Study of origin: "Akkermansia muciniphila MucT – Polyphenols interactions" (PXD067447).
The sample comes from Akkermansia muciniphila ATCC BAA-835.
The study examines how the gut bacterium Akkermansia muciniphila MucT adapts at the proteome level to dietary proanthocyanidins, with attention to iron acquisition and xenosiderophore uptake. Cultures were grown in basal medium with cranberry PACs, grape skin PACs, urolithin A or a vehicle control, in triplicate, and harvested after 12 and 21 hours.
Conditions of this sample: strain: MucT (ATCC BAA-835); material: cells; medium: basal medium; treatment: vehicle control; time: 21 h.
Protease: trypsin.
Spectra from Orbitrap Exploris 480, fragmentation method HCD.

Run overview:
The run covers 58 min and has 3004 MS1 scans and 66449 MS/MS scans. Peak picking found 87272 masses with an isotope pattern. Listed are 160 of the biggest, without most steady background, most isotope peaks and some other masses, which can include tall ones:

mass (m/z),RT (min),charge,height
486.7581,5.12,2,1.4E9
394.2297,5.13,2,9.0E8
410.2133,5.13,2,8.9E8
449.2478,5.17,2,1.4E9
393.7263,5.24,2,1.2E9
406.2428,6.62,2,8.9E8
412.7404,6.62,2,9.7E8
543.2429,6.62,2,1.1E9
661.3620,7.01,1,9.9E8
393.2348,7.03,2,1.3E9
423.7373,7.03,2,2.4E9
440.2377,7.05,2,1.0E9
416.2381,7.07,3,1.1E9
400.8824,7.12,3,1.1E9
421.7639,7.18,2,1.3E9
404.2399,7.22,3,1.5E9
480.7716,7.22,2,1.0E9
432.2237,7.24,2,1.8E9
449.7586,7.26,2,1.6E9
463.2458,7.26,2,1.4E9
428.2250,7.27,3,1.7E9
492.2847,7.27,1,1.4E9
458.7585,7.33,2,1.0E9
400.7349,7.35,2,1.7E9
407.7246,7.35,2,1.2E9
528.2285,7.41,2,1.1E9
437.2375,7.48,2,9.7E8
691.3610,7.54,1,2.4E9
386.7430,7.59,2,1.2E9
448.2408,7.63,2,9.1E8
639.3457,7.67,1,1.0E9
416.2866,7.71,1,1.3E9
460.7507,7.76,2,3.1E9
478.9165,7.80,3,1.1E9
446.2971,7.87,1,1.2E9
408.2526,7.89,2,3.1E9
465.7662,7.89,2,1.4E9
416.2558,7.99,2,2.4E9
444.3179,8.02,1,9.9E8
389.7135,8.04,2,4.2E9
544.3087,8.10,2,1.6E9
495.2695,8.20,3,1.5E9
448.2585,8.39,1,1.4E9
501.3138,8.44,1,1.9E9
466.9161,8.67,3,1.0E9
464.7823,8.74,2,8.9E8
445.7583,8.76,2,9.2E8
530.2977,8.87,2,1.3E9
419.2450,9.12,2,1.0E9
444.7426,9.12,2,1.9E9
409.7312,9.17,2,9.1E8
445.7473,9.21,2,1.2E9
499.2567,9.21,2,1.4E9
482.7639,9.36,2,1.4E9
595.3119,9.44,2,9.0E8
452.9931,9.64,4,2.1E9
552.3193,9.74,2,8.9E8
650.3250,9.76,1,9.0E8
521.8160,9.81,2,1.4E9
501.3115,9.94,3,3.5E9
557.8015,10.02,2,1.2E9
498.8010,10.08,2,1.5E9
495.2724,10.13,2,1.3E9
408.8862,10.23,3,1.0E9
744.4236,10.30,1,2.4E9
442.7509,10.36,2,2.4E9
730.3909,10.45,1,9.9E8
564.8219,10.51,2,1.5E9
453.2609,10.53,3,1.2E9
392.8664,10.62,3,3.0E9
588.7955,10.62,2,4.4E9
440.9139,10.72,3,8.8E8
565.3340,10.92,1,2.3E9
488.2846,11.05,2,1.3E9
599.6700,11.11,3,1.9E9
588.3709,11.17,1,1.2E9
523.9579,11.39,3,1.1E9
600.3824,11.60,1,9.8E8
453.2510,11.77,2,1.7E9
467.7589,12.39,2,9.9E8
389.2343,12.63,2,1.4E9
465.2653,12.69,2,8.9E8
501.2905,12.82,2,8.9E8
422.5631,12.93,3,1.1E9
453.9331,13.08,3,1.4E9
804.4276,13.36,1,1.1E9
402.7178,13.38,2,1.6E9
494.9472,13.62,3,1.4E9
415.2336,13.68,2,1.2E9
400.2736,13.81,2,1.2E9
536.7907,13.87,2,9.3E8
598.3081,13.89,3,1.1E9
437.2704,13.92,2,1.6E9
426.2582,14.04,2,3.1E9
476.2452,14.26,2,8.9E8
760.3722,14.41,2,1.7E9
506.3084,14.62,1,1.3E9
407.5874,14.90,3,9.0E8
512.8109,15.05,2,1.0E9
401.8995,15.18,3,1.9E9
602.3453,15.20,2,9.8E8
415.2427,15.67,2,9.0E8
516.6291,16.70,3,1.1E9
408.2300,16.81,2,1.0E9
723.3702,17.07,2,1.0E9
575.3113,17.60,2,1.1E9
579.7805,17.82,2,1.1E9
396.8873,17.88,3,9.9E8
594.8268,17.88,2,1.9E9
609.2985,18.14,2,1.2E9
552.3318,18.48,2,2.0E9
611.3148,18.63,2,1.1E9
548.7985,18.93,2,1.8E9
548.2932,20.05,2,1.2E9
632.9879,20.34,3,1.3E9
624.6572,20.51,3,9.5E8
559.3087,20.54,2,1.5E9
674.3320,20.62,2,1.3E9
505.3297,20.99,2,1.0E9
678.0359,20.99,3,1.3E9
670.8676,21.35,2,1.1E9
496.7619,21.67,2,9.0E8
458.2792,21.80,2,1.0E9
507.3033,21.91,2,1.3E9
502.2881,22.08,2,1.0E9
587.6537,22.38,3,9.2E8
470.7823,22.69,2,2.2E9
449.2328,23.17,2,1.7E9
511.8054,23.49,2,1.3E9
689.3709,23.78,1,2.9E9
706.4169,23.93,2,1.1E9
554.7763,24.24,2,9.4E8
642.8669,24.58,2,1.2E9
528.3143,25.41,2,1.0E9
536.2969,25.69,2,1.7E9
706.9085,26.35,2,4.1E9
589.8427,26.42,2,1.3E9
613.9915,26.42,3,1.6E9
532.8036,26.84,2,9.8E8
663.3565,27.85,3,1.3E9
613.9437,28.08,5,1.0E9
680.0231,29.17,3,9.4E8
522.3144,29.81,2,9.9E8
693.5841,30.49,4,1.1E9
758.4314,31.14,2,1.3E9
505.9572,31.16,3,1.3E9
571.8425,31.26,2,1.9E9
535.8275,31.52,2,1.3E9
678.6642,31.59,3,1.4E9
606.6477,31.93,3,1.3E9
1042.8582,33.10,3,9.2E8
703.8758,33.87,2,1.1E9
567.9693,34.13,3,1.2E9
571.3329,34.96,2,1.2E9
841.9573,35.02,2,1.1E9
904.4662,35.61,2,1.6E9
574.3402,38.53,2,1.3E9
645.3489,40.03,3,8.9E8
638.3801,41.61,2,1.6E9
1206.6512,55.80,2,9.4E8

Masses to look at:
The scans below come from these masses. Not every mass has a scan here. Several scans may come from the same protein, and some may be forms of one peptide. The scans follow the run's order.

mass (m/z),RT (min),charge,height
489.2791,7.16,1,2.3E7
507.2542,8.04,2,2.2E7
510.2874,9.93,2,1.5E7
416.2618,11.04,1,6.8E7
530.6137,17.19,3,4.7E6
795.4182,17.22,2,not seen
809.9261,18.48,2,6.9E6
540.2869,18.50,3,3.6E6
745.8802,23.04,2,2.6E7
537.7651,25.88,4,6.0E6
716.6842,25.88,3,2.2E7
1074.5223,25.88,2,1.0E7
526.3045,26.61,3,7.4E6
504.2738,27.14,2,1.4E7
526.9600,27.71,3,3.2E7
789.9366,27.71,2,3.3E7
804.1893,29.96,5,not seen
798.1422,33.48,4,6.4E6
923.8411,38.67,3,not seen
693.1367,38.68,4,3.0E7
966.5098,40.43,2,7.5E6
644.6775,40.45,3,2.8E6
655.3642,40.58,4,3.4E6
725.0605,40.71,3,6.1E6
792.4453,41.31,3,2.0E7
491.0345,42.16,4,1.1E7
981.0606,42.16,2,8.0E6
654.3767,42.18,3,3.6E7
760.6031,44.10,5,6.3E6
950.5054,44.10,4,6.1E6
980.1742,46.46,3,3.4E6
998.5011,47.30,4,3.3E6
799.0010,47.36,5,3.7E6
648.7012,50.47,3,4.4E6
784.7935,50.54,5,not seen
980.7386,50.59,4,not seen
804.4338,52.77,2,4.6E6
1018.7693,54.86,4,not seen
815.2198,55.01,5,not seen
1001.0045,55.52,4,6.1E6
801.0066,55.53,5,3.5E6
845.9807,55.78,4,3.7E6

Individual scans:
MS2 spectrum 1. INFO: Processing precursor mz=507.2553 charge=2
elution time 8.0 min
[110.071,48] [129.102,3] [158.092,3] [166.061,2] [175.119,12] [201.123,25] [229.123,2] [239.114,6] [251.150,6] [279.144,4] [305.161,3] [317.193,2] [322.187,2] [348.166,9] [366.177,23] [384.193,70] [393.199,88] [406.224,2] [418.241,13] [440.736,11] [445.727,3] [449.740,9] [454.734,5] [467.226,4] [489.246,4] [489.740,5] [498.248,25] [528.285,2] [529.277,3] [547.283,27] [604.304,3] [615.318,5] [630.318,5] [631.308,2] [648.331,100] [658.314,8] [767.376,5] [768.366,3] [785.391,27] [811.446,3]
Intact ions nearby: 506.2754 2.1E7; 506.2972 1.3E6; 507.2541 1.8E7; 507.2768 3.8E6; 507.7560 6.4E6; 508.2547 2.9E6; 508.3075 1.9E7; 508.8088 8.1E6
Best match: DIHTETAAR
Estimated probability: 99%
Next best: none
Protein: DNA polymerase I (polA, B2UNN5)
Assigned peaks:
ion	m/z
imm H	110.071
y1-NH3	158.092
y1	175.119
a2	201.123
int HT	239.114
int IH	251.150
y3	317.193
b3-H2O	348.166
b3	366.177
y7-H2O(2+)	384.193
y7(2+)	393.199
y4	418.241
y8-H2O(2+)	440.736
y8(2+)	449.740
b4	467.226
prec-H2O(2+)	498.248
y5-H2O	529.277
y5	547.283
y6-H2O	630.318
y6-NH3	631.308
y6	648.331
y7-H2O	767.376
y7	785.391

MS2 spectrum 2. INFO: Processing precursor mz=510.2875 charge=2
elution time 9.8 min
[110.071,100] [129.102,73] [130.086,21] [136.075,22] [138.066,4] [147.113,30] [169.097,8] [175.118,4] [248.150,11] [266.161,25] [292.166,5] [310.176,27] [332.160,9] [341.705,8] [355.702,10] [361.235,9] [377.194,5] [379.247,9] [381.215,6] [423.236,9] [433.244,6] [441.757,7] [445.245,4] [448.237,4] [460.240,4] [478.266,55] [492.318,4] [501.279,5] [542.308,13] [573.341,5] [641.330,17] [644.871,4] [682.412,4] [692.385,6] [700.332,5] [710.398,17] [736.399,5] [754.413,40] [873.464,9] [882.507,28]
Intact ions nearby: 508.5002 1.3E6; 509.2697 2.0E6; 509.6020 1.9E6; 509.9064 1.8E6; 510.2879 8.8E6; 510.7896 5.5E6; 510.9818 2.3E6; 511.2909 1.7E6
Best match: HKLYPAYK
Estimated probability: 99%
Next best: none
Protein: DNA polymerase I (polA, B2UNN5)
Assigned peaks:
ion	m/z
imm H	110.071
y1-H2O	129.102
y1-NH3	130.086
imm Y	136.075
y1	147.113
int PA	169.097
b2-H2O	248.150
b2	266.161
y2-H2O	292.166
y2	310.176
int YPA	332.160
b6(2+)	355.702
b3-H2O	361.235
b3	379.247
y3	381.215
y7-NH3(2+)	433.244
y7(2+)	441.757
int LYPA	445.245
y4	478.266
prec-H2O(2+)	501.279
b4	542.308
y5	641.330
b6-H2O	692.385
b6	710.398
y6	754.413
b7	873.464
y7	882.507

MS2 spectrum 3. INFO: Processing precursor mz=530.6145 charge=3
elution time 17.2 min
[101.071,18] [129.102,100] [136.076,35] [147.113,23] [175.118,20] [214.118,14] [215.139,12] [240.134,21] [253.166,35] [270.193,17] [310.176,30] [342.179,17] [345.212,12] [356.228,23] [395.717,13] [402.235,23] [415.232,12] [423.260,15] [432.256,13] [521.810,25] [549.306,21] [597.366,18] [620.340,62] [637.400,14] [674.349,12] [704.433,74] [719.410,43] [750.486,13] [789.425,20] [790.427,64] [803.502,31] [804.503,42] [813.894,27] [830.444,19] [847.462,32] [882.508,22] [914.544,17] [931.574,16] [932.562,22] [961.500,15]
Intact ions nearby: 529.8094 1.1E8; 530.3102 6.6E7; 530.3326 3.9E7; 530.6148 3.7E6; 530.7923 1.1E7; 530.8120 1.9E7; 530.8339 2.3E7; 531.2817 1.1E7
Best match: IEEAAGHPLNLNSPK
Estimated probability: 60%
Next best: none
Protein: DNA polymerase I (polA, B2UNN5), if the peptide is right
Assigned peaks:
ion	m/z
y1-H2O	129.102
y1	147.113
y4-H2O(2+)	214.118
a2	215.139
y13(2+)	674.349
y8	882.508
Probably mixed in: KQVPAILYK/2 at m/z 530.33, with y2 310.176, b3 356.228, y3 423.260, b6 637.400, y6 704.433, b7 750.486, y7 803.502

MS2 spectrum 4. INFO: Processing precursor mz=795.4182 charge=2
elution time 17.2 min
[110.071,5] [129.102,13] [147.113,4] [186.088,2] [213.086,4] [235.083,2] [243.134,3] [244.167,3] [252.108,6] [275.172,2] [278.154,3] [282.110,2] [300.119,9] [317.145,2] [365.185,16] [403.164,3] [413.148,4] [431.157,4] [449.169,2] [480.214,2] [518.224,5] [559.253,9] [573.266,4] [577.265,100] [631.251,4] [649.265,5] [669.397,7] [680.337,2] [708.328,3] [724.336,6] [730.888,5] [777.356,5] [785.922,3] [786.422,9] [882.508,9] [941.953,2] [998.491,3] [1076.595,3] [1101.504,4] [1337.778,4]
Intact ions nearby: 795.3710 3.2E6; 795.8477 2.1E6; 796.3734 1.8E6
Best match: IEEAAGHPLNLNSPK
Estimated probability: 90%
Next best: none
Protein: DNA polymerase I (polA, B2UNN5)
Assigned peaks:
ion	m/z
imm H	110.071
y1-H2O	129.102
y1	147.113
b2	243.134
y2	244.167
a7	680.337
b7	708.328
prec-H2O(2+)	786.422
y8	882.508
y10	1076.595

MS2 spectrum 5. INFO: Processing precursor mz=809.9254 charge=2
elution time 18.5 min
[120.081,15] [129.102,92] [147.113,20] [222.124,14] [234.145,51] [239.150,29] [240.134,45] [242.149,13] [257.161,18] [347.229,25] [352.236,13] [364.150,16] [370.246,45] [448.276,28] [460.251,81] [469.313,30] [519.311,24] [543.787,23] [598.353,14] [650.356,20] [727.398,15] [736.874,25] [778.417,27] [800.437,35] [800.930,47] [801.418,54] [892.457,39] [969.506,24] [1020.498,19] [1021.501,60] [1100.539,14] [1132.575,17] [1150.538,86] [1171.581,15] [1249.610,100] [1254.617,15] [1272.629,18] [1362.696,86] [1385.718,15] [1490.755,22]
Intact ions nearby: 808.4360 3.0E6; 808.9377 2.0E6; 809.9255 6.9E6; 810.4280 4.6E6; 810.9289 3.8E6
Best match: KQIVEENGAMATLSK
Estimated probability: 99%
Next best: none
Protein: DNA polymerase I (polA, B2UNN5)
Assigned peaks:
ion	m/z
y1-H2O	129.102
y1	147.113
y2	234.145
b2-H2O	239.150
b2-NH3	240.134
int QI	242.149
b2	257.161
y3	347.229
b3-H2O	352.236
b3	370.246
y4	448.276
b4	469.313
y5	519.311
b5	598.353
y6	650.356
b6	727.398
b14(2+)	736.874
y8	778.417
prec-H2O(2+)	800.930
prec-NH3(2+)	801.418
y9	892.457
b9	969.506
y10	1021.501
b10	1100.539
y11	1150.538
b11	1171.581
y12	1249.610
b12-H2O	1254.617
b12	1272.629
y13	1362.696
b13	1385.718
y14	1490.755

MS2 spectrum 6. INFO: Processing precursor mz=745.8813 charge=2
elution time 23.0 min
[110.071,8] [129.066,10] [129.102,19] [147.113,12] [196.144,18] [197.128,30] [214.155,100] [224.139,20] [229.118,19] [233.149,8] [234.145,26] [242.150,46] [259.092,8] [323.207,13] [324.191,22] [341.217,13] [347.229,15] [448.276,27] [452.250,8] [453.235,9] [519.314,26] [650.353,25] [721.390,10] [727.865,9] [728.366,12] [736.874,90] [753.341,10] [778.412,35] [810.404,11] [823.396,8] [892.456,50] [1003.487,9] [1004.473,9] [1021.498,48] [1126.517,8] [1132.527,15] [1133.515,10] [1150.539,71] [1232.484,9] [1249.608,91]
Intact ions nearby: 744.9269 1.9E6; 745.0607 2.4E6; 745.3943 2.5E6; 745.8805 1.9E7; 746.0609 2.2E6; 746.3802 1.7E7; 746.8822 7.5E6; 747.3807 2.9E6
Compared with scan 5, the neutral mass is about 128.09 Da lighter. Recurring here: that scan's y4, y5, y6, y8, y9, y10, y11 and y12. Moved by the same mass: that scan's b3 to 242.150 (b2 here), b4 to 341.217 (b3 here).
Best match: QIVEENGAMATLSK
Estimated probability: 99%
Next best: none
Protein: DNA polymerase I (polA, B2UNN5)
Assigned peaks:
ion	m/z
int GA	129.066
y1-H2O	129.102
y1	147.113
a2	214.155
b2-H2O	224.139
int VE	229.118
y2	234.145
b2	242.150
int EE	259.092
b3-H2O	323.207
b3-NH3	324.191
b3	341.217
y3	347.229
y4	448.276
b4-H2O	452.250
b4-NH3	453.235
y5	519.314
y6	650.353
y7	721.390
prec-H2O(2+)	736.874
b7-NH3	753.341
y8	778.412
b8-H2O	823.396
y9	892.456
y10-H2O	1003.487
y10-NH3	1004.473
y10	1021.498
b11-H2O	1126.517
y11-H2O	1132.527
y11-NH3	1133.515
y11	1150.539
y12	1249.608

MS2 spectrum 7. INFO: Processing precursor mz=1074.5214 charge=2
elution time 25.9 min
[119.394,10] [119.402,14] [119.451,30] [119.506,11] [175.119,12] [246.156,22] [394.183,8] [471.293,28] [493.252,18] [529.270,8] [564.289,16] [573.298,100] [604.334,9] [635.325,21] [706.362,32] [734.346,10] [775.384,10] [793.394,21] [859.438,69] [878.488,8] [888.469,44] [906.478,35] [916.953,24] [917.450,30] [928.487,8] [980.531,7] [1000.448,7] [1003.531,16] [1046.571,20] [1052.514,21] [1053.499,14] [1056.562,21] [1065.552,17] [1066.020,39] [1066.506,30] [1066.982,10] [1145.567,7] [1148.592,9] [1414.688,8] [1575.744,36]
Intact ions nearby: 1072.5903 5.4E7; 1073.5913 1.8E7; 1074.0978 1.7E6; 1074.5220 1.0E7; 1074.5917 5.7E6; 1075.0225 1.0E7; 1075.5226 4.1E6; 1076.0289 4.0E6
Best match: TVDDFRHEYIIADTPEAR
Estimated probability: 90%
Next best: none
Protein: DNA polymerase I (polA, B2UNN5)
Assigned peaks:
ion	m/z
y1	175.119
y2	246.156
y5	573.298
b6	734.346
y14(2+)	859.438
y15(2+)	916.953
y15(2+) M+1	917.450
b8	1000.448
y10	1148.592
y12	1414.688
b13	1575.744

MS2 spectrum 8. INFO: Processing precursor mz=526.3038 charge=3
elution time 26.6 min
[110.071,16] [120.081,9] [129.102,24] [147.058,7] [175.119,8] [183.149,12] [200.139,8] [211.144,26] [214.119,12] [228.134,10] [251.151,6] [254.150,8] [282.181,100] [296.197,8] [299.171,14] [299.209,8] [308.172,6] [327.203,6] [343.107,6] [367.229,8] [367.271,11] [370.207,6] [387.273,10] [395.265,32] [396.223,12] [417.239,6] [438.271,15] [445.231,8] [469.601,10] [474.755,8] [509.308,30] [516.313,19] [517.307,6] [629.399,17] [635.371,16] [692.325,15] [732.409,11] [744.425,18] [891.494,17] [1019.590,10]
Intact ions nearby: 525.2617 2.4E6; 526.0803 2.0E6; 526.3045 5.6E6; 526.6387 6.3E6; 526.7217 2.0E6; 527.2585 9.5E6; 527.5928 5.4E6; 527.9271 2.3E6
Best match: IGHHLKFDLEVLR
Estimated probability: 99%
Next best: none
Protein: DNA polymerase I (polA, B2UNN5)
Assigned peaks:
ion	m/z
imm H	110.071
imm F	120.081
y1	175.119
b3	308.172
y3	387.273
b7(2+)	417.239
b4	445.231
y11(3+)	469.601
b8(2+)	474.755
y4	516.313
y5	629.399
y10(2+)	635.371
y12(2+)	732.409
y6	744.425
y7	891.494
y8	1019.590

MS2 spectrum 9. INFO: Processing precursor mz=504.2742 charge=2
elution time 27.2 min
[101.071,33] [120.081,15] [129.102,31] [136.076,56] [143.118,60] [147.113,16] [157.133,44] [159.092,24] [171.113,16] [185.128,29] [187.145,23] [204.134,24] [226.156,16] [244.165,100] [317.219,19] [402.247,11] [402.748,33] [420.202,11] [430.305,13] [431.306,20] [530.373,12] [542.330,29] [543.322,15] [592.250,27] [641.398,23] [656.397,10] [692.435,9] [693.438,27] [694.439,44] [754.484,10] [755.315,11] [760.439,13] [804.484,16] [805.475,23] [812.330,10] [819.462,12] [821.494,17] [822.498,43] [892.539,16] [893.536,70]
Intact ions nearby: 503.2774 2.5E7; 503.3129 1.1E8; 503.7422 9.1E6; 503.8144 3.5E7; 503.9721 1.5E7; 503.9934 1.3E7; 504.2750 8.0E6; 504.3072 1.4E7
Best match: STYLDALPK
Estimated probability: 99%
Next best: none
Protein: DNA polymerase I (polA, B2UNN5)
Assigned peaks:
ion	m/z
y1-H2O	129.102
imm Y	136.076
y1	147.113
y2-H2O	226.156
y2	244.165
y6	656.397
y7	819.462
Probably mixed in: KDKNGNFIWPGYGDNMR/4 at m/z 503.74, with y3 420.202, y5 592.250, y6 755.315, y7 812.330

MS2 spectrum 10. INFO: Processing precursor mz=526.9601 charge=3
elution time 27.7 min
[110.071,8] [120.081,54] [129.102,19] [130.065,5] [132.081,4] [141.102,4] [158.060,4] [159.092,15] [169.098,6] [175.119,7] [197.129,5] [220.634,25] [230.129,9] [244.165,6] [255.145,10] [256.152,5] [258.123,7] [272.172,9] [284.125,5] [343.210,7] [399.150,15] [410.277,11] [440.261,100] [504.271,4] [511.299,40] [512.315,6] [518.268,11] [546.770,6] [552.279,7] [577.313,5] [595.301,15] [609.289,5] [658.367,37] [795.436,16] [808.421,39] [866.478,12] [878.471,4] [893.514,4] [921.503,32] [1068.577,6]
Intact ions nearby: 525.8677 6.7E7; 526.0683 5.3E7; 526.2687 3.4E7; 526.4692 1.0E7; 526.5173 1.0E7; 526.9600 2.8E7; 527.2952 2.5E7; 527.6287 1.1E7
Best match: KAPLPADDLFAPAPR
Estimated probability: 99%
Next best: none
Protein: DNA polymerase I (polA, B2UNN5)
Assigned peaks:
ion	m/z
imm F	120.081
int AP-CO	141.102
int AP	169.098
y1	175.119
b4-NH3(2+)	197.129
y4(2+)	220.634
y2-NH3	255.145
y5(2+)	256.152
y2	272.172
int PAD	284.125
y3	343.210
int PADD	399.150
b4	410.277
y4	440.261
y5	511.299
int PLPADD	609.289
y6	658.367
b8	808.421
a9	893.514
b9	921.503
b10	1068.577

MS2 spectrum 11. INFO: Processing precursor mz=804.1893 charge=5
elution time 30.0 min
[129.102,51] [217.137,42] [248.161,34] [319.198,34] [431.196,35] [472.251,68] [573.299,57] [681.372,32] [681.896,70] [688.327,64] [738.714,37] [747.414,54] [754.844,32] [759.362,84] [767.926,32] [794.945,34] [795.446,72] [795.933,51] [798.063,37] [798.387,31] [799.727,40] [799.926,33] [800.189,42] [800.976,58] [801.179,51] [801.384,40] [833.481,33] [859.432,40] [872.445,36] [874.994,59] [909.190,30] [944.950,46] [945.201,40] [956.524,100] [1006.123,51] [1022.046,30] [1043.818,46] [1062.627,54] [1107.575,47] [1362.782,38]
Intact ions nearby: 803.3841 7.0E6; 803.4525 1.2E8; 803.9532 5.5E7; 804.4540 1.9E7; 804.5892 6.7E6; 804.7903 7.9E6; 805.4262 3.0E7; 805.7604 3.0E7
Best match: (-17.03)-QNGSGQM(+15.99)DLFEERHLKTVDDFRHEYIIADTPEAR
Estimated probability: 60%
Next best: none
Protein: DNA polymerase I (polA, B2UNN5), if the peptide is right
Assigned peaks:
ion	m/z
y4	472.251
y5	573.299
y6	688.327
y7	759.362
y14(2+)	859.432
y8	872.445

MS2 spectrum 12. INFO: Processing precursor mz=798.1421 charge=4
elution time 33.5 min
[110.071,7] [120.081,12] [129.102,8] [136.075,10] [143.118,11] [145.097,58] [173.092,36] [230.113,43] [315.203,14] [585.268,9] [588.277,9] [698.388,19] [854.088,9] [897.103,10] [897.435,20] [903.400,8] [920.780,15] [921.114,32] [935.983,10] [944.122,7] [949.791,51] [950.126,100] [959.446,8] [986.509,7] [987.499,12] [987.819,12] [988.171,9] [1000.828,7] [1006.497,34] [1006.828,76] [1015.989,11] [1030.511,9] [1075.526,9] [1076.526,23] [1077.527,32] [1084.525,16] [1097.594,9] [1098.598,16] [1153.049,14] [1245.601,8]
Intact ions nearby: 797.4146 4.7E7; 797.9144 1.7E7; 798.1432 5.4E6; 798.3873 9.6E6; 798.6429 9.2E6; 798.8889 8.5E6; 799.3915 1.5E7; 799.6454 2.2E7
Best match: no peptide assigned

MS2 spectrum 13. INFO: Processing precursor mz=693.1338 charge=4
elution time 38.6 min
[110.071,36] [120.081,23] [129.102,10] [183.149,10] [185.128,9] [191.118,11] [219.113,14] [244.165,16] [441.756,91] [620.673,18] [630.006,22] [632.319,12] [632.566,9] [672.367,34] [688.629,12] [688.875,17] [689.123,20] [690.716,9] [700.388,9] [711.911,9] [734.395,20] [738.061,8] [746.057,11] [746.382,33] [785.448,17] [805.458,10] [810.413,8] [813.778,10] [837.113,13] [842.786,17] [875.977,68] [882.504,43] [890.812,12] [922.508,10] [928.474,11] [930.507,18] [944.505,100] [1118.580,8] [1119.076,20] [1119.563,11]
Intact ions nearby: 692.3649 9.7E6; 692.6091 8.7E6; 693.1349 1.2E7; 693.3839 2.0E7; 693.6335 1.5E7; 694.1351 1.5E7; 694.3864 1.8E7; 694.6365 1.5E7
Best match: VGAIIDGLRERIEEAAGHPLNLNSPK
Estimated probability: 90%
Next best: none
Protein: DNA polymerase I (polA, B2UNN5)
Assigned peaks:
ion	m/z
imm H	110.071
a2	129.102
int AI	185.128
y2	244.165
y8(2+)	441.756
b18(3+)	630.006
y6	672.367
prec-H2O(4+)	688.629
prec-NH3(4+)	688.875
prec-NH3(4+) M+1	689.123
b13(2+)	711.911
y20(3+)	734.395
b21(3+)	738.061
y7	785.448
b23(3+)	813.778
b24(3+)	842.786
b17(2+)	875.977
y8	882.504
y25(3+)	890.812
b18(2+)	944.505

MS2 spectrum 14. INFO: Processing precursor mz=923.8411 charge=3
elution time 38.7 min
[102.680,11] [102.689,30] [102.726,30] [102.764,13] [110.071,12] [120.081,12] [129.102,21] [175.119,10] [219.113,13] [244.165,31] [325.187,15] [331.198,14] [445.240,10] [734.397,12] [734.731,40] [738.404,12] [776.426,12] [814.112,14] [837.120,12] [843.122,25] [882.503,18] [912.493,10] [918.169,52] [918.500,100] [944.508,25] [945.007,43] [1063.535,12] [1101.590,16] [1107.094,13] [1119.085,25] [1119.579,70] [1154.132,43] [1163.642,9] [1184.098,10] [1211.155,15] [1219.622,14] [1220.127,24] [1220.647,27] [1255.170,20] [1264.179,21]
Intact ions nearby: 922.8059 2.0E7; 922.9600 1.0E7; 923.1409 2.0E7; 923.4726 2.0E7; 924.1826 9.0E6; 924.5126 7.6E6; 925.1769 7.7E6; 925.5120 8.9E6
The same neutral mass as scan 13, at another charge and at about the same time. The peaks in common include scan 13's b18(2+), y2 and y8.
Best match: VGAIIDGLRERIEEAAGHPLNLNSPK
Estimated probability: 60%
Next best: none
Protein: DNA polymerase I (polA, B2UNN5), if the peptide is right
Assigned peaks:
ion	m/z
imm H	110.071
a2	129.102
y2	244.165
int PLN	325.187
y3	331.198
y4	445.240
b14(2+)	776.426
y8	882.503
prec-NH3(3+)	918.169
prec-NH3(3+) M+1	918.500
b18(2+)	944.508
b18(2+) M+1	945.007
b22-H2O(2+)	1154.132
b11-NH3	1163.642
b23-H2O(2+)	1211.155
b24-NH3(2+)	1255.170

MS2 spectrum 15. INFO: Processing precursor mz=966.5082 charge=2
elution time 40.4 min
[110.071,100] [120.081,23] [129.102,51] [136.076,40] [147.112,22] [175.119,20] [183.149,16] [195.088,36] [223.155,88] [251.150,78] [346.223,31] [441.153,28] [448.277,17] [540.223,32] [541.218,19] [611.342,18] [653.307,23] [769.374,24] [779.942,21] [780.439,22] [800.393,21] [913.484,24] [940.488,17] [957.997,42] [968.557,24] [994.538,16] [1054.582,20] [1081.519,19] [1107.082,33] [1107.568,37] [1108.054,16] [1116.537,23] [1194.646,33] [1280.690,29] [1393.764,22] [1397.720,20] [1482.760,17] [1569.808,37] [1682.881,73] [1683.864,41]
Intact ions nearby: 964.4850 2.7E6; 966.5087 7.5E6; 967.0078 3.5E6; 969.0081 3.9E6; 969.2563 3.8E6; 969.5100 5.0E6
Best match: HGMDVLAENLLQYSTIK
Estimated probability: 90%
Next best: none
Protein: DNA polymerase I (polA, B2UNN5)
Assigned peaks:
ion	m/z
imm H	110.071
y1-H2O	129.102
imm Y	136.076
y1	147.112
b2	195.088
b4	441.153
y4	448.277
b5	540.223
y5	611.342
b6	653.307
prec-NH3(2+)	957.997

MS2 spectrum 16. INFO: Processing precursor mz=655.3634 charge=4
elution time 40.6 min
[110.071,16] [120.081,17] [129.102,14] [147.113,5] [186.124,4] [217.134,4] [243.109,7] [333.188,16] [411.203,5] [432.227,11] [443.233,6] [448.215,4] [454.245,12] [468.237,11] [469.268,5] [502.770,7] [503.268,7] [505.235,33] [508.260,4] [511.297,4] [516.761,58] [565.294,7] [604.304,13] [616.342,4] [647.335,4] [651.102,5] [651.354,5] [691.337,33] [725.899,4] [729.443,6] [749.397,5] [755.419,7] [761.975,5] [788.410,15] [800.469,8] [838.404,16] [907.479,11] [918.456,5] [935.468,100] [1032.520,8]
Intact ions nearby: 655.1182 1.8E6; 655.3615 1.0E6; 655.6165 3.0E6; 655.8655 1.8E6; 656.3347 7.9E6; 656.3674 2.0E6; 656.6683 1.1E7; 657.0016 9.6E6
Best match: ANGIHVKGPFFDTLLAHALIAPGMK
Estimated probability: 90%
Next best: none
Protein: DNA polymerase I (polA, B2UNN5)
Assigned peaks:
ion	m/z
imm H	110.071
imm F	120.081
y1-H2O	129.102
y1	147.113
b3	243.109
y4	432.227
y9(2+)	469.268
b10-NH3(2+)	502.770
y5	503.268
prec-NH3(4+)	651.102
prec-NH3(4+) M+1	651.354
b14(2+)	749.397
y8	800.469
Probably mixed in: FILHYNFPPFSVGDTGR/3 at m/z 656.33, with y3 333.188, y4 448.215, y5 505.235, y6 604.304, y7 691.337, b6 788.410, y8 838.404

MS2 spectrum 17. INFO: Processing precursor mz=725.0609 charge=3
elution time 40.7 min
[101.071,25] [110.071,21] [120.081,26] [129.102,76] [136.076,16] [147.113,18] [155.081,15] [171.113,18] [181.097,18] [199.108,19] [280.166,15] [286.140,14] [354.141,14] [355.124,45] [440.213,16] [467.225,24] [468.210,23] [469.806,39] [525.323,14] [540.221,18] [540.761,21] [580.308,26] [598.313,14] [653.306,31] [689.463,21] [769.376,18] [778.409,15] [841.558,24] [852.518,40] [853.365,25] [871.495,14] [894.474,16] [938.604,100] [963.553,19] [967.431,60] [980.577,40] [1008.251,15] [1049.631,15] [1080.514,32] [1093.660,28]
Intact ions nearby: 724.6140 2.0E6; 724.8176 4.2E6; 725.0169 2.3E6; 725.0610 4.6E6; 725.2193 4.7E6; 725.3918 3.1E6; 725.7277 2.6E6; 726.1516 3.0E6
Against scan 15, this peptide measures about 241.16 Da heavier. Shared peaks include scan 15's b5, b6 and y1. Moved by the same mass: scan 15's y5 to 852.518 (y7 here).
Best match: HGMDVLAENLLQYSTIKLK
Estimated probability: 90%
Next best: none
Protein: DNA polymerase I (polA, B2UNN5)
Assigned peaks:
ion	m/z
imm Q	101.071
imm H	110.071
y1-H2O	129.102
imm Y	136.076
y1	147.113
b5	540.221
b10(2+)	540.761
b6	653.306
y7	852.518
y8-NH3	963.553
b9	967.431
y8	980.577
b10	1080.514
y9	1093.660

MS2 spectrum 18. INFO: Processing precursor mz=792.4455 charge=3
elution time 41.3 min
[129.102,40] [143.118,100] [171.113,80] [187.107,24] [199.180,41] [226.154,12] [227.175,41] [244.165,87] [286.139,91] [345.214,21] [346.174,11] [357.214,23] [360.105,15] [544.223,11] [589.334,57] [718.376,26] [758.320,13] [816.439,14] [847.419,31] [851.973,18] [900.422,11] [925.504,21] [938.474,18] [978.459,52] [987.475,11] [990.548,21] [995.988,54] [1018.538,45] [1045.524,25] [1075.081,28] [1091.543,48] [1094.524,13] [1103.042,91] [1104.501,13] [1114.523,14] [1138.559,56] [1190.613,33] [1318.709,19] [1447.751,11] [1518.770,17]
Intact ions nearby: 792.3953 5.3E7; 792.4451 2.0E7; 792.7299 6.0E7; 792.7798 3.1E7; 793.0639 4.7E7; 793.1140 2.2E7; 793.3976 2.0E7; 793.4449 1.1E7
Best match: LLIGEFGSVENLLSNTDKLKGK
Estimated probability: 60%
Next best: none
Protein: DNA polymerase I (polA, B2UNN5), if the peptide is right
Assigned peaks:
ion	m/z
y1-H2O	129.102
y2-NH3	187.107
a2	199.180
b2	227.175
y16(2+)	851.973
y17(2+)	925.504
y19(2+)	1018.538
y20(2+)	1075.081
Probably mixed in: VADVDDELAEKVLMEEPFTPK/3 at m/z 792.40, with b2 171.113, y2 244.165, b3 286.139, y3 345.214, y5 589.334, y6 718.376, y7 847.419, y8 978.459, y9 1091.543, y10 1190.613, y11 1318.709, y12 1447.751

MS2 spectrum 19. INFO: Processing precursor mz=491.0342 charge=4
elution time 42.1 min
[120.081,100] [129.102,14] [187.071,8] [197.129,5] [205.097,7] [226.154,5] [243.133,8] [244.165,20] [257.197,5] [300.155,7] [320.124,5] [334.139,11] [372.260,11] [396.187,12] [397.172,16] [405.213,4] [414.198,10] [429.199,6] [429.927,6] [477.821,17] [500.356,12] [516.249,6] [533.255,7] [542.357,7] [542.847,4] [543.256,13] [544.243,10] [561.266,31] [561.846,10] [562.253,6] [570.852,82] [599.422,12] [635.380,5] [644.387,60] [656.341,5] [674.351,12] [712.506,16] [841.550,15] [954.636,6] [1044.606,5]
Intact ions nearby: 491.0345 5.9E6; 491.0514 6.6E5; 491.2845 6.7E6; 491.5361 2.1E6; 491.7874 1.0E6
Best match: QLGDFLFGELELVKKPK
Estimated probability: 99%
Next best: none
Protein: DNA polymerase I (polA, B2UNN5)
Assigned peaks:
ion	m/z
imm F	120.081
y1-H2O	129.102
int GE	187.071
int FG	205.097
y2-H2O	226.154
int EL	243.133
y2	244.165
int KK	257.197
int GEL	300.155
int GDF	320.124
int FGE	334.139
y3	372.260
b4-H2O	396.187
b4-NH3	397.172
b4	414.198
int GELE	429.199
y11(3+)	429.927
y8(2+)	477.821
y4	500.356
b5-H2O	543.256
b5-NH3	544.243
b5	561.266
y10-H2O(2+)	561.846
y10(2+)	570.852
y5	599.422
y11-H2O(2+)	635.380
y11(2+)	644.387
b6-H2O	656.341
b6	674.351
y6	712.506
y7	841.550
y8	954.636

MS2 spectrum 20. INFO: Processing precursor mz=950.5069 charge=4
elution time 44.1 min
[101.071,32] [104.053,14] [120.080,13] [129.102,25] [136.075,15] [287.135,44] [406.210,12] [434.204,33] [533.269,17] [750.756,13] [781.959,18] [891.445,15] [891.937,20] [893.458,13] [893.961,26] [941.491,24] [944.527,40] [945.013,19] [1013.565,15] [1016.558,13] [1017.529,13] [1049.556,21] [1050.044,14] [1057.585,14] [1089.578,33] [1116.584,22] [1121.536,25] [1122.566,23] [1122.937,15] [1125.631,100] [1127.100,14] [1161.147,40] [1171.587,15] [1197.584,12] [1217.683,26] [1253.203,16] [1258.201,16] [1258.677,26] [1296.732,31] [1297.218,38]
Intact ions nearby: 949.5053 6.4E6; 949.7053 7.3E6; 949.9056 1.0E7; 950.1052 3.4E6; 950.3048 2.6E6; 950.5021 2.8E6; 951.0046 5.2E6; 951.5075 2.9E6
Best match: TGQFVTDEDTLSALAPQHPIIADILAYRENMKLK
Estimated probability: 90%
Next best: none
Protein: DNA polymerase I (polA, B2UNN5)
Assigned peaks:
ion	m/z
imm Q	101.071
imm M	104.053
imm F	120.080
y1-H2O	129.102
imm Y	136.075
b3	287.135
a4	406.210
b4	434.204
b5	533.269
y19(3+)	750.756
y16(2+)	944.527
y29(3+)	1089.578
y19(2+)	1125.631
y20(2+)	1161.147
y21(2+)	1217.683
y22(2+)	1253.203
y23(2+)	1296.732

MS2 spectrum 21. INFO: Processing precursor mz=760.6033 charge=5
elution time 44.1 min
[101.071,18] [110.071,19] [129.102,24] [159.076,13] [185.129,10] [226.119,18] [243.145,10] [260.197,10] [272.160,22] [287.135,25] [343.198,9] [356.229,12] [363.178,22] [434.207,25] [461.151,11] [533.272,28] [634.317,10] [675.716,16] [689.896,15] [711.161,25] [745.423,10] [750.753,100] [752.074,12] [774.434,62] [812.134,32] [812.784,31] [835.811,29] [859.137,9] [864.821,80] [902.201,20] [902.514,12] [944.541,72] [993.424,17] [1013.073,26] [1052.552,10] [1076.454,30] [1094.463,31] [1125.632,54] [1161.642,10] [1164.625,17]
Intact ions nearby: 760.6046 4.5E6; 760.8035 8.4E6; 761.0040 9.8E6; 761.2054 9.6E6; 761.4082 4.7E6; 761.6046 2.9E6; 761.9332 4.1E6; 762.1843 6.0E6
The same neutral mass as scan 20, at another charge and at about the same time. Shared peaks include scan 20's b3, b4, b5, y16(2+), y19(2+) and y19(3+).
Best match: TGQFVTDEDTLSALAPQHPIIADILAYRENMKLK
Estimated probability: 90%
Next best: none
Protein: DNA polymerase I (polA, B2UNN5)
Assigned peaks:
ion	m/z
imm Q	101.071
imm H	110.071
y1-H2O	129.102
b2	159.076
int AL	185.129
int PQ	226.119
y2	260.197
int LSA	272.160
b3	287.135
int SALA	343.198
int PQH	363.178
b4	434.207
int TDED	461.151
b5	533.272
b6	634.317
y17(3+)	675.716
y11(2+)	689.896
y19(3+)	750.753
y20(3+)	774.434
y21(3+)	812.134
y22(3+)	835.811
y23(3+)	864.821
y24(3+)	902.514
y16(2+)	944.541
b9	993.424
y17(2+)	1013.073
b10-H2O	1076.454
b10	1094.463
y19(2+)	1125.632

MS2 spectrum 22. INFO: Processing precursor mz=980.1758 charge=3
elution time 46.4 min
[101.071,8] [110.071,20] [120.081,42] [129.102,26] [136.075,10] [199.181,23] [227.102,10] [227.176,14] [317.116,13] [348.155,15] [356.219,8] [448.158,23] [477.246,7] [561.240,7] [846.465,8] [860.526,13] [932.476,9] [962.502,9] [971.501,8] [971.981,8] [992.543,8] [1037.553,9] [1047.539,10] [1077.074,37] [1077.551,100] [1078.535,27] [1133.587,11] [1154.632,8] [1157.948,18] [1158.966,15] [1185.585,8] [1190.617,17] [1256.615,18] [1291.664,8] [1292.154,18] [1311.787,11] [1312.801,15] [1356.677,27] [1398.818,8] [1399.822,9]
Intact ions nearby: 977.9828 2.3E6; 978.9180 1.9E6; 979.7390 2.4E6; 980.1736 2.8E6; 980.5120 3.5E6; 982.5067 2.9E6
Best match: LLEAMNIPILRYEGYEADDTIGTLAR at M+1
Estimated probability: 50%
Next best: LLEAMN(+0.98)IPILRYEGYEADDTIGTLAR (10%)
Protein: DNA polymerase I (polA, B2UNN5), if the peptide is right
Assigned peaks for the first candidate:
ion	m/z
imm Y	136.075
a2	199.181
b2	227.176
b3	356.219
y8	846.465
y17(2+)	971.981
y20(2+)	1133.587
y21(2+)	1190.617
y23(2+)	1291.664

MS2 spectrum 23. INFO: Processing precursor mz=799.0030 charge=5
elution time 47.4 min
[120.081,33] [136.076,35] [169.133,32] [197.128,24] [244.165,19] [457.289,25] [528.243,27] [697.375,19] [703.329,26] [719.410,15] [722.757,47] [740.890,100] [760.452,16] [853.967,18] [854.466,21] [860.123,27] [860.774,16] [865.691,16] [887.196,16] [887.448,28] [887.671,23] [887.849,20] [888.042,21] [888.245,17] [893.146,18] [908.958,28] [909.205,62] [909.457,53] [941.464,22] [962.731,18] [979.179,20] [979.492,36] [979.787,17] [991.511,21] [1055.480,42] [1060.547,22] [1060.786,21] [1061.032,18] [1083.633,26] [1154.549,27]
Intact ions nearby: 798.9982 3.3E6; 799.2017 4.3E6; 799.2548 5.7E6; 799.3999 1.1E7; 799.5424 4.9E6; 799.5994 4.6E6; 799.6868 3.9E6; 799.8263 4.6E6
Best match: IADGTEGFQTYMVSQDKDLGQLISSTC(+71.04)FLWKPGKR
Estimated probability: 35%
Next best: none
Protein: DNA polymerase I (polA, B2UNN5), if the peptide is right
Assigned peaks:
ion	m/z
imm F	120.081
imm Y	136.076
y4	457.289
y11(2+)	697.375
y12(2+)	740.890
y14(2+)	853.967
y14(2+) M+1	854.466
y22(3+)	860.123
y23(3+)	893.146

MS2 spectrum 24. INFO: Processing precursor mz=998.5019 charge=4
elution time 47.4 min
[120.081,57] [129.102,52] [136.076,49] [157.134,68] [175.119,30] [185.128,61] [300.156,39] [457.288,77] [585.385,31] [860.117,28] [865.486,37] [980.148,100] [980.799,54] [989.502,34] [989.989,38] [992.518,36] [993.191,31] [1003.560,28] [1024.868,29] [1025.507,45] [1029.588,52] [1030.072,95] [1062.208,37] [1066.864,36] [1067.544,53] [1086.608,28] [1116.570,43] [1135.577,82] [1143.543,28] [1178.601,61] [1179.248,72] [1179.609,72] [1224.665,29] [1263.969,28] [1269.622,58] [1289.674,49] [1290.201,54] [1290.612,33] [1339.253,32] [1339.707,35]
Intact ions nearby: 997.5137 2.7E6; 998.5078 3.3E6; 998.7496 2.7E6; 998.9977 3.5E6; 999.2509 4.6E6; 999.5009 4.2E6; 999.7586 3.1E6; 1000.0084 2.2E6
Best match: IADGTEGFQTYMVSQDKDLGQLISSTC(+71.04)FLWKPGKR
Estimated probability: 30%
Next best: none
Protein: DNA polymerase I (polA, B2UNN5), if the peptide is right
Assigned peaks:
ion	m/z
imm F	120.081
imm Y	136.076
a2	157.134
y1	175.119
b2	185.128
b3	300.156
y4	457.288
y5	585.385
y22(3+)	860.117
y26(3+)	1024.868
y27(3+)	1067.544
y28(3+)	1116.570
y29(3+)	1135.577
y30(3+)	1178.601
y33(3+)	1269.622
y22(2+)	1289.674
b24-H2O(2+)	1290.612

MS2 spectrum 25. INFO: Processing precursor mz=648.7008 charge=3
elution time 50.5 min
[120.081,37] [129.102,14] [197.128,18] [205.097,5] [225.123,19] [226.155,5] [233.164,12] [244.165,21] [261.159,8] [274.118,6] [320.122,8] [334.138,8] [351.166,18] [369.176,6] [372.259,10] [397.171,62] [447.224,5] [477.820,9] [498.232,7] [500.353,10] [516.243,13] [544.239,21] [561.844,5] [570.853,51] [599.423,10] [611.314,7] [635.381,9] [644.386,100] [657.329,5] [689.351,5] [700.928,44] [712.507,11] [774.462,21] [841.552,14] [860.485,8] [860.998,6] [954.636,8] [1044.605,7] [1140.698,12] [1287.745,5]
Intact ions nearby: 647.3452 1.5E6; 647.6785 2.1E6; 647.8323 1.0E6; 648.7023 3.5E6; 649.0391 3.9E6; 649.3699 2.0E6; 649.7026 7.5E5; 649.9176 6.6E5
Compared with scan 19, this peptide measures about 17.03 Da lighter. Shared peaks include scan 19's y4, y5, y6, y7, y8, y8(2+), y10(2+) and y11(2+). Shifted by that mass: that scan's b4 to 397.171, b5 to 544.239, b6 to 657.329.
Best match: (-17.03)-QLGDFLFGELELVKKPK
Estimated probability: 99%
Next best: none
Protein: DNA polymerase I (polA, B2UNN5)
Assigned peaks:
ion	m/z
imm F	120.081
y1-H2O	129.102
a2	197.128
int FG	205.097
b2	225.123
y2-H2O	226.155
int FL-CO	233.164
y2	244.165
int FL	261.159
int GDF	320.122
int FGE	334.138
a4	369.176
y3	372.259
b4	397.171
int LFGE	447.224
y8(2+)	477.820
y4	500.353
a5	516.243
b5	544.239
y10-H2O(2+)	561.844
y10(2+)	570.853
y5	599.423
y11-H2O(2+)	635.381
y11(2+)	644.386
b6	657.329
y12(2+)	700.928
y6	712.507
y13(2+)	774.462
y7	841.552
y15(2+)	860.485
y8	954.636
y10	1140.698

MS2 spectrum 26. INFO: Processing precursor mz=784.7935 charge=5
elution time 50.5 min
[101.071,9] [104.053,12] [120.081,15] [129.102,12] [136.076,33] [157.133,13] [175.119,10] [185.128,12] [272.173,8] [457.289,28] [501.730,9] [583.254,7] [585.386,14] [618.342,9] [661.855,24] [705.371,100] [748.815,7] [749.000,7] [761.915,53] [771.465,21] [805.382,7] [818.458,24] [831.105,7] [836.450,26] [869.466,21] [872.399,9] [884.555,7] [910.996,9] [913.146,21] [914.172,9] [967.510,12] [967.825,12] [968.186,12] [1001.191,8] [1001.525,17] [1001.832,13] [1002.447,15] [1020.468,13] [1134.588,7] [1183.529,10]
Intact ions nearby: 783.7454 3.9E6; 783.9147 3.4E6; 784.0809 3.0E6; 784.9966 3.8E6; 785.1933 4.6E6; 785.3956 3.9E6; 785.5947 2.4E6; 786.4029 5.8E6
Best match: IADGTEGFQTYMVSQDKDLGQLISSTCFLWKPGKR
Estimated probability: 99%
Next best: none
Protein: DNA polymerase I (polA, B2UNN5)
Assigned peaks:
ion	m/z
imm Q	101.071
imm M	104.053
imm F	120.081
imm Y	136.076
a2	157.133
y1	175.119
b2	185.128
y4	457.289
y5	585.386
y10(2+)	618.342
y11(2+)	661.855
y12(2+)	705.371
y13(2+)	761.915
y6	771.465
y14(2+)	818.458
y22(3+)	836.450
y23(3+)	869.466
y7	884.555
y16(2+)	910.996
y24(3+)	913.146
y25(3+)	967.510
y26(3+)	1001.191
y26(3+) M+1	1001.525
b10-H2O	1002.447
b10	1020.468
b11	1183.529

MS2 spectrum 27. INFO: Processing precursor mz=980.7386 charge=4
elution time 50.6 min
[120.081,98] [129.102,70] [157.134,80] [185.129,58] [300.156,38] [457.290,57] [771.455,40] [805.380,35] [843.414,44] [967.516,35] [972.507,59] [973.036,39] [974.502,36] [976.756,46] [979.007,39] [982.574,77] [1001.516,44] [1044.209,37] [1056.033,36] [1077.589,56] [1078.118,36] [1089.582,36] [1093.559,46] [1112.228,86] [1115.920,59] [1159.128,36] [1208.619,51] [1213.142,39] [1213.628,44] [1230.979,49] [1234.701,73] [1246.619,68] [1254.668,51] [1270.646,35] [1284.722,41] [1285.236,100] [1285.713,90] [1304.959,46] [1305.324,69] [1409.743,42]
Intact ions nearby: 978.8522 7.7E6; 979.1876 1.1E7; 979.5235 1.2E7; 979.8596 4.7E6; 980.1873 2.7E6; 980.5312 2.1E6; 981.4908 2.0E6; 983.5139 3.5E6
The same neutral mass as scan 26, at another charge and at about the same time. Recurring here: scan 26's b2, y4, y6 and y25(3+).
Best match: IADGTEGFQTYMVSQDKDLGQLISSTCFLWKPGKR
Estimated probability: 60%
Next best: none
Protein: DNA polymerase I (polA, B2UNN5), if the peptide is right
Assigned peaks:
ion	m/z
imm F	120.081
a2	157.134
b2	185.129
b3	300.156
y4	457.290
y6	771.455
y25(3+)	967.516
y12	1409.743

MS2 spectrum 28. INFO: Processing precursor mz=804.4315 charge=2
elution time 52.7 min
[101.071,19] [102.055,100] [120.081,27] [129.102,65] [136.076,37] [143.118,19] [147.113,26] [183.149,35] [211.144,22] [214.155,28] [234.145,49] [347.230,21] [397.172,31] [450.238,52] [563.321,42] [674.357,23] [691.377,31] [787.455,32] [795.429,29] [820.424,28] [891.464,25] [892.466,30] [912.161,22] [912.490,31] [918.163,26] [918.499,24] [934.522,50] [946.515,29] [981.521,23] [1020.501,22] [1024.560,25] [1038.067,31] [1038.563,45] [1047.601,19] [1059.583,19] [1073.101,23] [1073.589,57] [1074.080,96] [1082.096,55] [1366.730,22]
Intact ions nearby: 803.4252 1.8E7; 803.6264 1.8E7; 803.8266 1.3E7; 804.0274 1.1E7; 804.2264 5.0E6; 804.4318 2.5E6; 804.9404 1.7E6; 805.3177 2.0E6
Best match: QLGDFLFGELELVK
Estimated probability: 90%
Next best: none
Protein: DNA polymerase I (polA, B2UNN5)
Assigned peaks:
ion	m/z
a1	101.071
imm E	102.055
imm F	120.081
y1-H2O	129.102
y1	147.113
a2	214.155
b4-NH3	397.172
b6	674.357
y7	787.455
prec-H2O(2+)	795.429
y8	934.522
y9	1047.601
y12	1366.730

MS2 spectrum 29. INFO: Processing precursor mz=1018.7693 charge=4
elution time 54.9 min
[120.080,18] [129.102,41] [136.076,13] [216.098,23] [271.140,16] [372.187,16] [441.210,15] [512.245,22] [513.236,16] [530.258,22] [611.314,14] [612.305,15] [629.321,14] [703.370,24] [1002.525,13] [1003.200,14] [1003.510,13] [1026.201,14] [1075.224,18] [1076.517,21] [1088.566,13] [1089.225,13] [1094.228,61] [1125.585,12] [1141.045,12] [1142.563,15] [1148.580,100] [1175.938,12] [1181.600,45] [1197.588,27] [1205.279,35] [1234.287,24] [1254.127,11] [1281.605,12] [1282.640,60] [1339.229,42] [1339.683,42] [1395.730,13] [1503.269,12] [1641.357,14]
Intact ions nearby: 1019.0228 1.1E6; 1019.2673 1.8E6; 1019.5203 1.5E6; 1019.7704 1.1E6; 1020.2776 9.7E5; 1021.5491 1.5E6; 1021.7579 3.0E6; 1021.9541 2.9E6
Best match: GVNTSAVYGFANTLLGILEHERPTHIAAC(+71.04)FDTSAPTAR
Estimated probability: 35%
Next best: none
Protein: DNA polymerase I (polA, B2UNN5), if the peptide is right
Assigned peaks:
ion	m/z
imm F	120.080
a2	129.102
imm Y	136.076
int NT	216.098
b3	271.140
b4	372.187
b5-H2O	441.210
b6-H2O	512.245
b6-NH3	513.236
b6	530.258
b7-H2O	611.314
b7-NH3	612.305
b7	629.321
y7	703.370
y27(3+)	1002.525
y28(3+)	1026.201
y29(3+)	1075.224
y19(2+)	1076.517
y30(3+)	1094.228
y20(2+)	1141.045
y31(3+)	1148.580
y32(3+)	1181.600
y21(2+)	1197.588
y33(3+)	1205.279
y34(3+)	1234.287
y22(2+)	1254.127
y12	1281.605
y23(2+)	1282.640
b25(2+)	1339.683
y25(2+)	1395.730
y27(2+)	1503.269

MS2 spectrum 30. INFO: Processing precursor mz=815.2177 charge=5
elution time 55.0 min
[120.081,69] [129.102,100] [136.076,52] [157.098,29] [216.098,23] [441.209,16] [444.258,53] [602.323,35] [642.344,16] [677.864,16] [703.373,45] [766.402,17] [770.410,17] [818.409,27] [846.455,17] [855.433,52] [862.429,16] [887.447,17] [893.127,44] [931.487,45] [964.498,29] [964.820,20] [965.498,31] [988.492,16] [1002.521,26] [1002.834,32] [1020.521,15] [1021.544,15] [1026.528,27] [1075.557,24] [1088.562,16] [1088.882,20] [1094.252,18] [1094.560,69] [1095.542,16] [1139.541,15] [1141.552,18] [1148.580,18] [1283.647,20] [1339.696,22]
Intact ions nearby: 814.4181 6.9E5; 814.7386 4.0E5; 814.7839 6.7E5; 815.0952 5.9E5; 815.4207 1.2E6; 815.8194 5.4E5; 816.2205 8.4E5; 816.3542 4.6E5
Best match: GVNTSAVYGFANTLLGILEHERPTHIAAC(+71.04)FDTSAPTAR
Estimated probability: 35%
Next best: none
Protein: DNA polymerase I (polA, B2UNN5), if the peptide is right
Assigned peaks:
ion	m/z
imm F	120.081
a2	129.102
imm Y	136.076
b2	157.098
int NT	216.098
b5-H2O	441.209
y4	444.258
y6	602.323
y7	703.373
y8	818.409
y23(3+)	855.433
y24(3+)	893.127
y26(3+)	964.498
y27(3+)	1002.521
b20-H2O(2+)	1020.521
y31(3+)	1148.580
b25(2+)	1339.696

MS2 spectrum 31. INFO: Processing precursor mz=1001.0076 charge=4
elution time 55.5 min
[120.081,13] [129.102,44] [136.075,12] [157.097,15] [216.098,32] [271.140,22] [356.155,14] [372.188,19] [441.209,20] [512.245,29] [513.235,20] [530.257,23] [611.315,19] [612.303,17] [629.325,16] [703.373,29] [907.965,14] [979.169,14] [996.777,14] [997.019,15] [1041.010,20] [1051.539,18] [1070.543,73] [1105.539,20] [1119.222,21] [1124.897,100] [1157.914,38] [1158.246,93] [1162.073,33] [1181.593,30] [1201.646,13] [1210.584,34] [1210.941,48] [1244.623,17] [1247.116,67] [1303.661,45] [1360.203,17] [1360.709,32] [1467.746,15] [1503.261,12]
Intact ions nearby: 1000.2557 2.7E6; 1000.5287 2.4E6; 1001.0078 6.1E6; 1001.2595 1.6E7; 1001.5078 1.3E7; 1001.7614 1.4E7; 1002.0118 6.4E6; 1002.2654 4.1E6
Best match: GVNTSAVYGFANTLLGILEHERPTHIAACFDTSAPTAR
Estimated probability: 90%
Next best: none
Protein: DNA polymerase I (polA, B2UNN5)
Assigned peaks:
ion	m/z
imm F	120.081
a2	129.102
imm Y	136.075
b2	157.097
int NT	216.098
b3	271.140
b4	372.188
b5-H2O	441.209
b6-H2O	512.245
b6-NH3	513.235
b6	530.257
b7-H2O	611.315
b7-NH3	612.303
b7	629.325
y7	703.373
y19(2+)	1041.010
y29(3+)	1051.539
y30(3+)	1070.543
y31(3+)	1124.897
y32(3+)	1157.914
y32(3+) M+1	1158.246
y21(2+)	1162.073
y33(3+)	1181.593
y23(2+)	1247.116
y24(2+)	1303.661
y25(2+)	1360.203
y25(2+) M+1	1360.709
y27(2+)	1467.746
y28(2+)	1503.261

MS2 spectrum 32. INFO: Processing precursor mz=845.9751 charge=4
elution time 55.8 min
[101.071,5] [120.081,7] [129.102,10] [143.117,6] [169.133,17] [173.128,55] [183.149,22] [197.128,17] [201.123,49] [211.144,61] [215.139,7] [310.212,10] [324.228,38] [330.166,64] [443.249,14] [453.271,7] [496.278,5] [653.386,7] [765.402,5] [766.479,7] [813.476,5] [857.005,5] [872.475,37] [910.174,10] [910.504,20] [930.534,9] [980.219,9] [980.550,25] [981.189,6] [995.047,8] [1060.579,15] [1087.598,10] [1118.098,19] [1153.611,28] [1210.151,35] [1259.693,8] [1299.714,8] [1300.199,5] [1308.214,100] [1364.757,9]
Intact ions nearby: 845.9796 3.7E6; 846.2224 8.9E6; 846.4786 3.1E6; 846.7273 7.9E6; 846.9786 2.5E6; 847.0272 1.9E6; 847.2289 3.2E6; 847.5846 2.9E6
Best match: TVELPLLPVLADMEFSGIRVLPESLEKASVK
Estimated probability: 99%
Next best: none
Protein: DNA polymerase I (polA, B2UNN5)
Assigned peaks:
ion	m/z
imm F	120.081
y1-H2O	129.102
int PV-CO	169.133
a2	173.128
int LP-CO	183.149
int PV	197.128
b2	201.123
int LP	211.144
int LPV	310.212
int LPL	324.228
b3	330.166
b4	443.249
int ELPL	453.271
int PVLAD	496.278
b6	653.386
b7	766.479
y15(2+)	813.476
y16(2+)	857.005
y24(3+)	872.475
y25(3+)	910.174
y25(3+) M+1	910.504
y17(2+)	930.534
y27(3+)	980.219
y27(3+) M+1	980.550
y18(2+)	995.047
y19(2+)	1060.579
y10	1087.598
y20(2+)	1118.098
y21(2+)	1153.611
y22(2+)	1210.151
y23(2+)	1259.693
y24-NH3(2+)	1299.714
y24(2+)	1308.214
y25(2+)	1364.757

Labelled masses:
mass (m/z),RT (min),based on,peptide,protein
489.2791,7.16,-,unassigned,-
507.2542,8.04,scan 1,DIHTETAAR,polA
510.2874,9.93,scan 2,HKLYPAYK,polA
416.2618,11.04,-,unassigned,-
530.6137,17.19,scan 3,IEEAAGHPLNLNSPK (uncertain),"polA, if the peptide is right"
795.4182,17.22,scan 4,IEEAAGHPLNLNSPK,polA
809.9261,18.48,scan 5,KQIVEENGAMATLSK,polA
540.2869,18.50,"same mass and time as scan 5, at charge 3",KQIVEENGAMATLSK,polA
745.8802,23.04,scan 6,QIVEENGAMATLSK,polA
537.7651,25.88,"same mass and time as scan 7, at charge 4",TVDDFRHEYIIADTPEAR,polA
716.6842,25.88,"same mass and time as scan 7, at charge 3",TVDDFRHEYIIADTPEAR,polA
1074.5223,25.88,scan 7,TVDDFRHEYIIADTPEAR,polA
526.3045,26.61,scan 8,IGHHLKFDLEVLR,polA
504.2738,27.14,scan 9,STYLDALPK,polA
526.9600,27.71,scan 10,KAPLPADDLFAPAPR,polA
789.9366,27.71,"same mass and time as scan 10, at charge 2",KAPLPADDLFAPAPR,polA
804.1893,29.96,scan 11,(-17.03)-QNGSGQM(+15.99)DLFEERHLKTVDDFRHEYIIADTPEAR (uncertain),"polA, if the peptide is right"
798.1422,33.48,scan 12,unassigned,-
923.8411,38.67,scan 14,VGAIIDGLRERIEEAAGHPLNLNSPK (uncertain),"polA, if the peptide is right"
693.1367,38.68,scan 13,VGAIIDGLRERIEEAAGHPLNLNSPK,polA
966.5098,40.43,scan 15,HGMDVLAENLLQYSTIK,polA
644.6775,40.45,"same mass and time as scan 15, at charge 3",HGMDVLAENLLQYSTIK,polA
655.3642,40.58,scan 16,ANGIHVKGPFFDTLLAHALIAPGMK,polA
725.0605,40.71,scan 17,HGMDVLAENLLQYSTIKLK,polA
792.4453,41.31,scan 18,LLIGEFGSVENLLSNTDKLKGK (uncertain),"polA, if the peptide is right"
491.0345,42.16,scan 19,QLGDFLFGELELVKKPK,polA
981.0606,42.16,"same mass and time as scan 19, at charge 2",QLGDFLFGELELVKKPK,polA
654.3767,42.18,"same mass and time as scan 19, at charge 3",QLGDFLFGELELVKKPK,polA
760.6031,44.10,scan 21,TGQFVTDEDTLSALAPQHPIIADILAYRENMKLK,polA
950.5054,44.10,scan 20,TGQFVTDEDTLSALAPQHPIIADILAYRENMKLK,polA
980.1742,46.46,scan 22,LLEAMNIPILRYEGYEADDTIGTLAR at M+1 (uncertain),"polA, if the peptide is right"
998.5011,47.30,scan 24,IADGTEGFQTYMVSQDKDLGQLISSTC(+71.04)FLWKPGKR (only a guess),"polA, if the peptide is right"
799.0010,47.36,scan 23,IADGTEGFQTYMVSQDKDLGQLISSTC(+71.04)FLWKPGKR (only a guess),"polA, if the peptide is right"
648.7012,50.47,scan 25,(-17.03)-QLGDFLFGELELVKKPK,polA
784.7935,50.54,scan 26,IADGTEGFQTYMVSQDKDLGQLISSTCFLWKPGKR,polA
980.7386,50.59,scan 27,IADGTEGFQTYMVSQDKDLGQLISSTCFLWKPGKR (uncertain),"polA, if the peptide is right"
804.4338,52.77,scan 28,QLGDFLFGELELVK,polA
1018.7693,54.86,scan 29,GVNTSAVYGFANTLLGILEHERPTHIAAC(+71.04)FDTSAPTAR (only a guess),"polA, if the peptide is right"
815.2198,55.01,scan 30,GVNTSAVYGFANTLLGILEHERPTHIAAC(+71.04)FDTSAPTAR (only a guess),"polA, if the peptide is right"
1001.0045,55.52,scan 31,GVNTSAVYGFANTLLGILEHERPTHIAACFDTSAPTAR,polA
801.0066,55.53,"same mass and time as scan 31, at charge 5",GVNTSAVYGFANTLLGILEHERPTHIAACFDTSAPTAR,polA
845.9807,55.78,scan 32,TVELPLLPVLADMEFSGIRVLPESLEKASVK,polA

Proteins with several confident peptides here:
- Scans 1, 2, 4, 5, 6, 7, 8, 9, 10, 13, 15, 16, 17, 19, 20, 21, 25, 26, 28, 31 and 32: 19 peptides of DNA polymerase I (polA, B2UNN5). These scans cover residues 35-80, 126-160, 234-248, 302-316, 350-367, 433-489, 544-617, 621-663 and 750-758 of its 945 residues. Scans 3, 11, 14, 18, 22, 23, 24, 27, 29 and 30 may belong here too.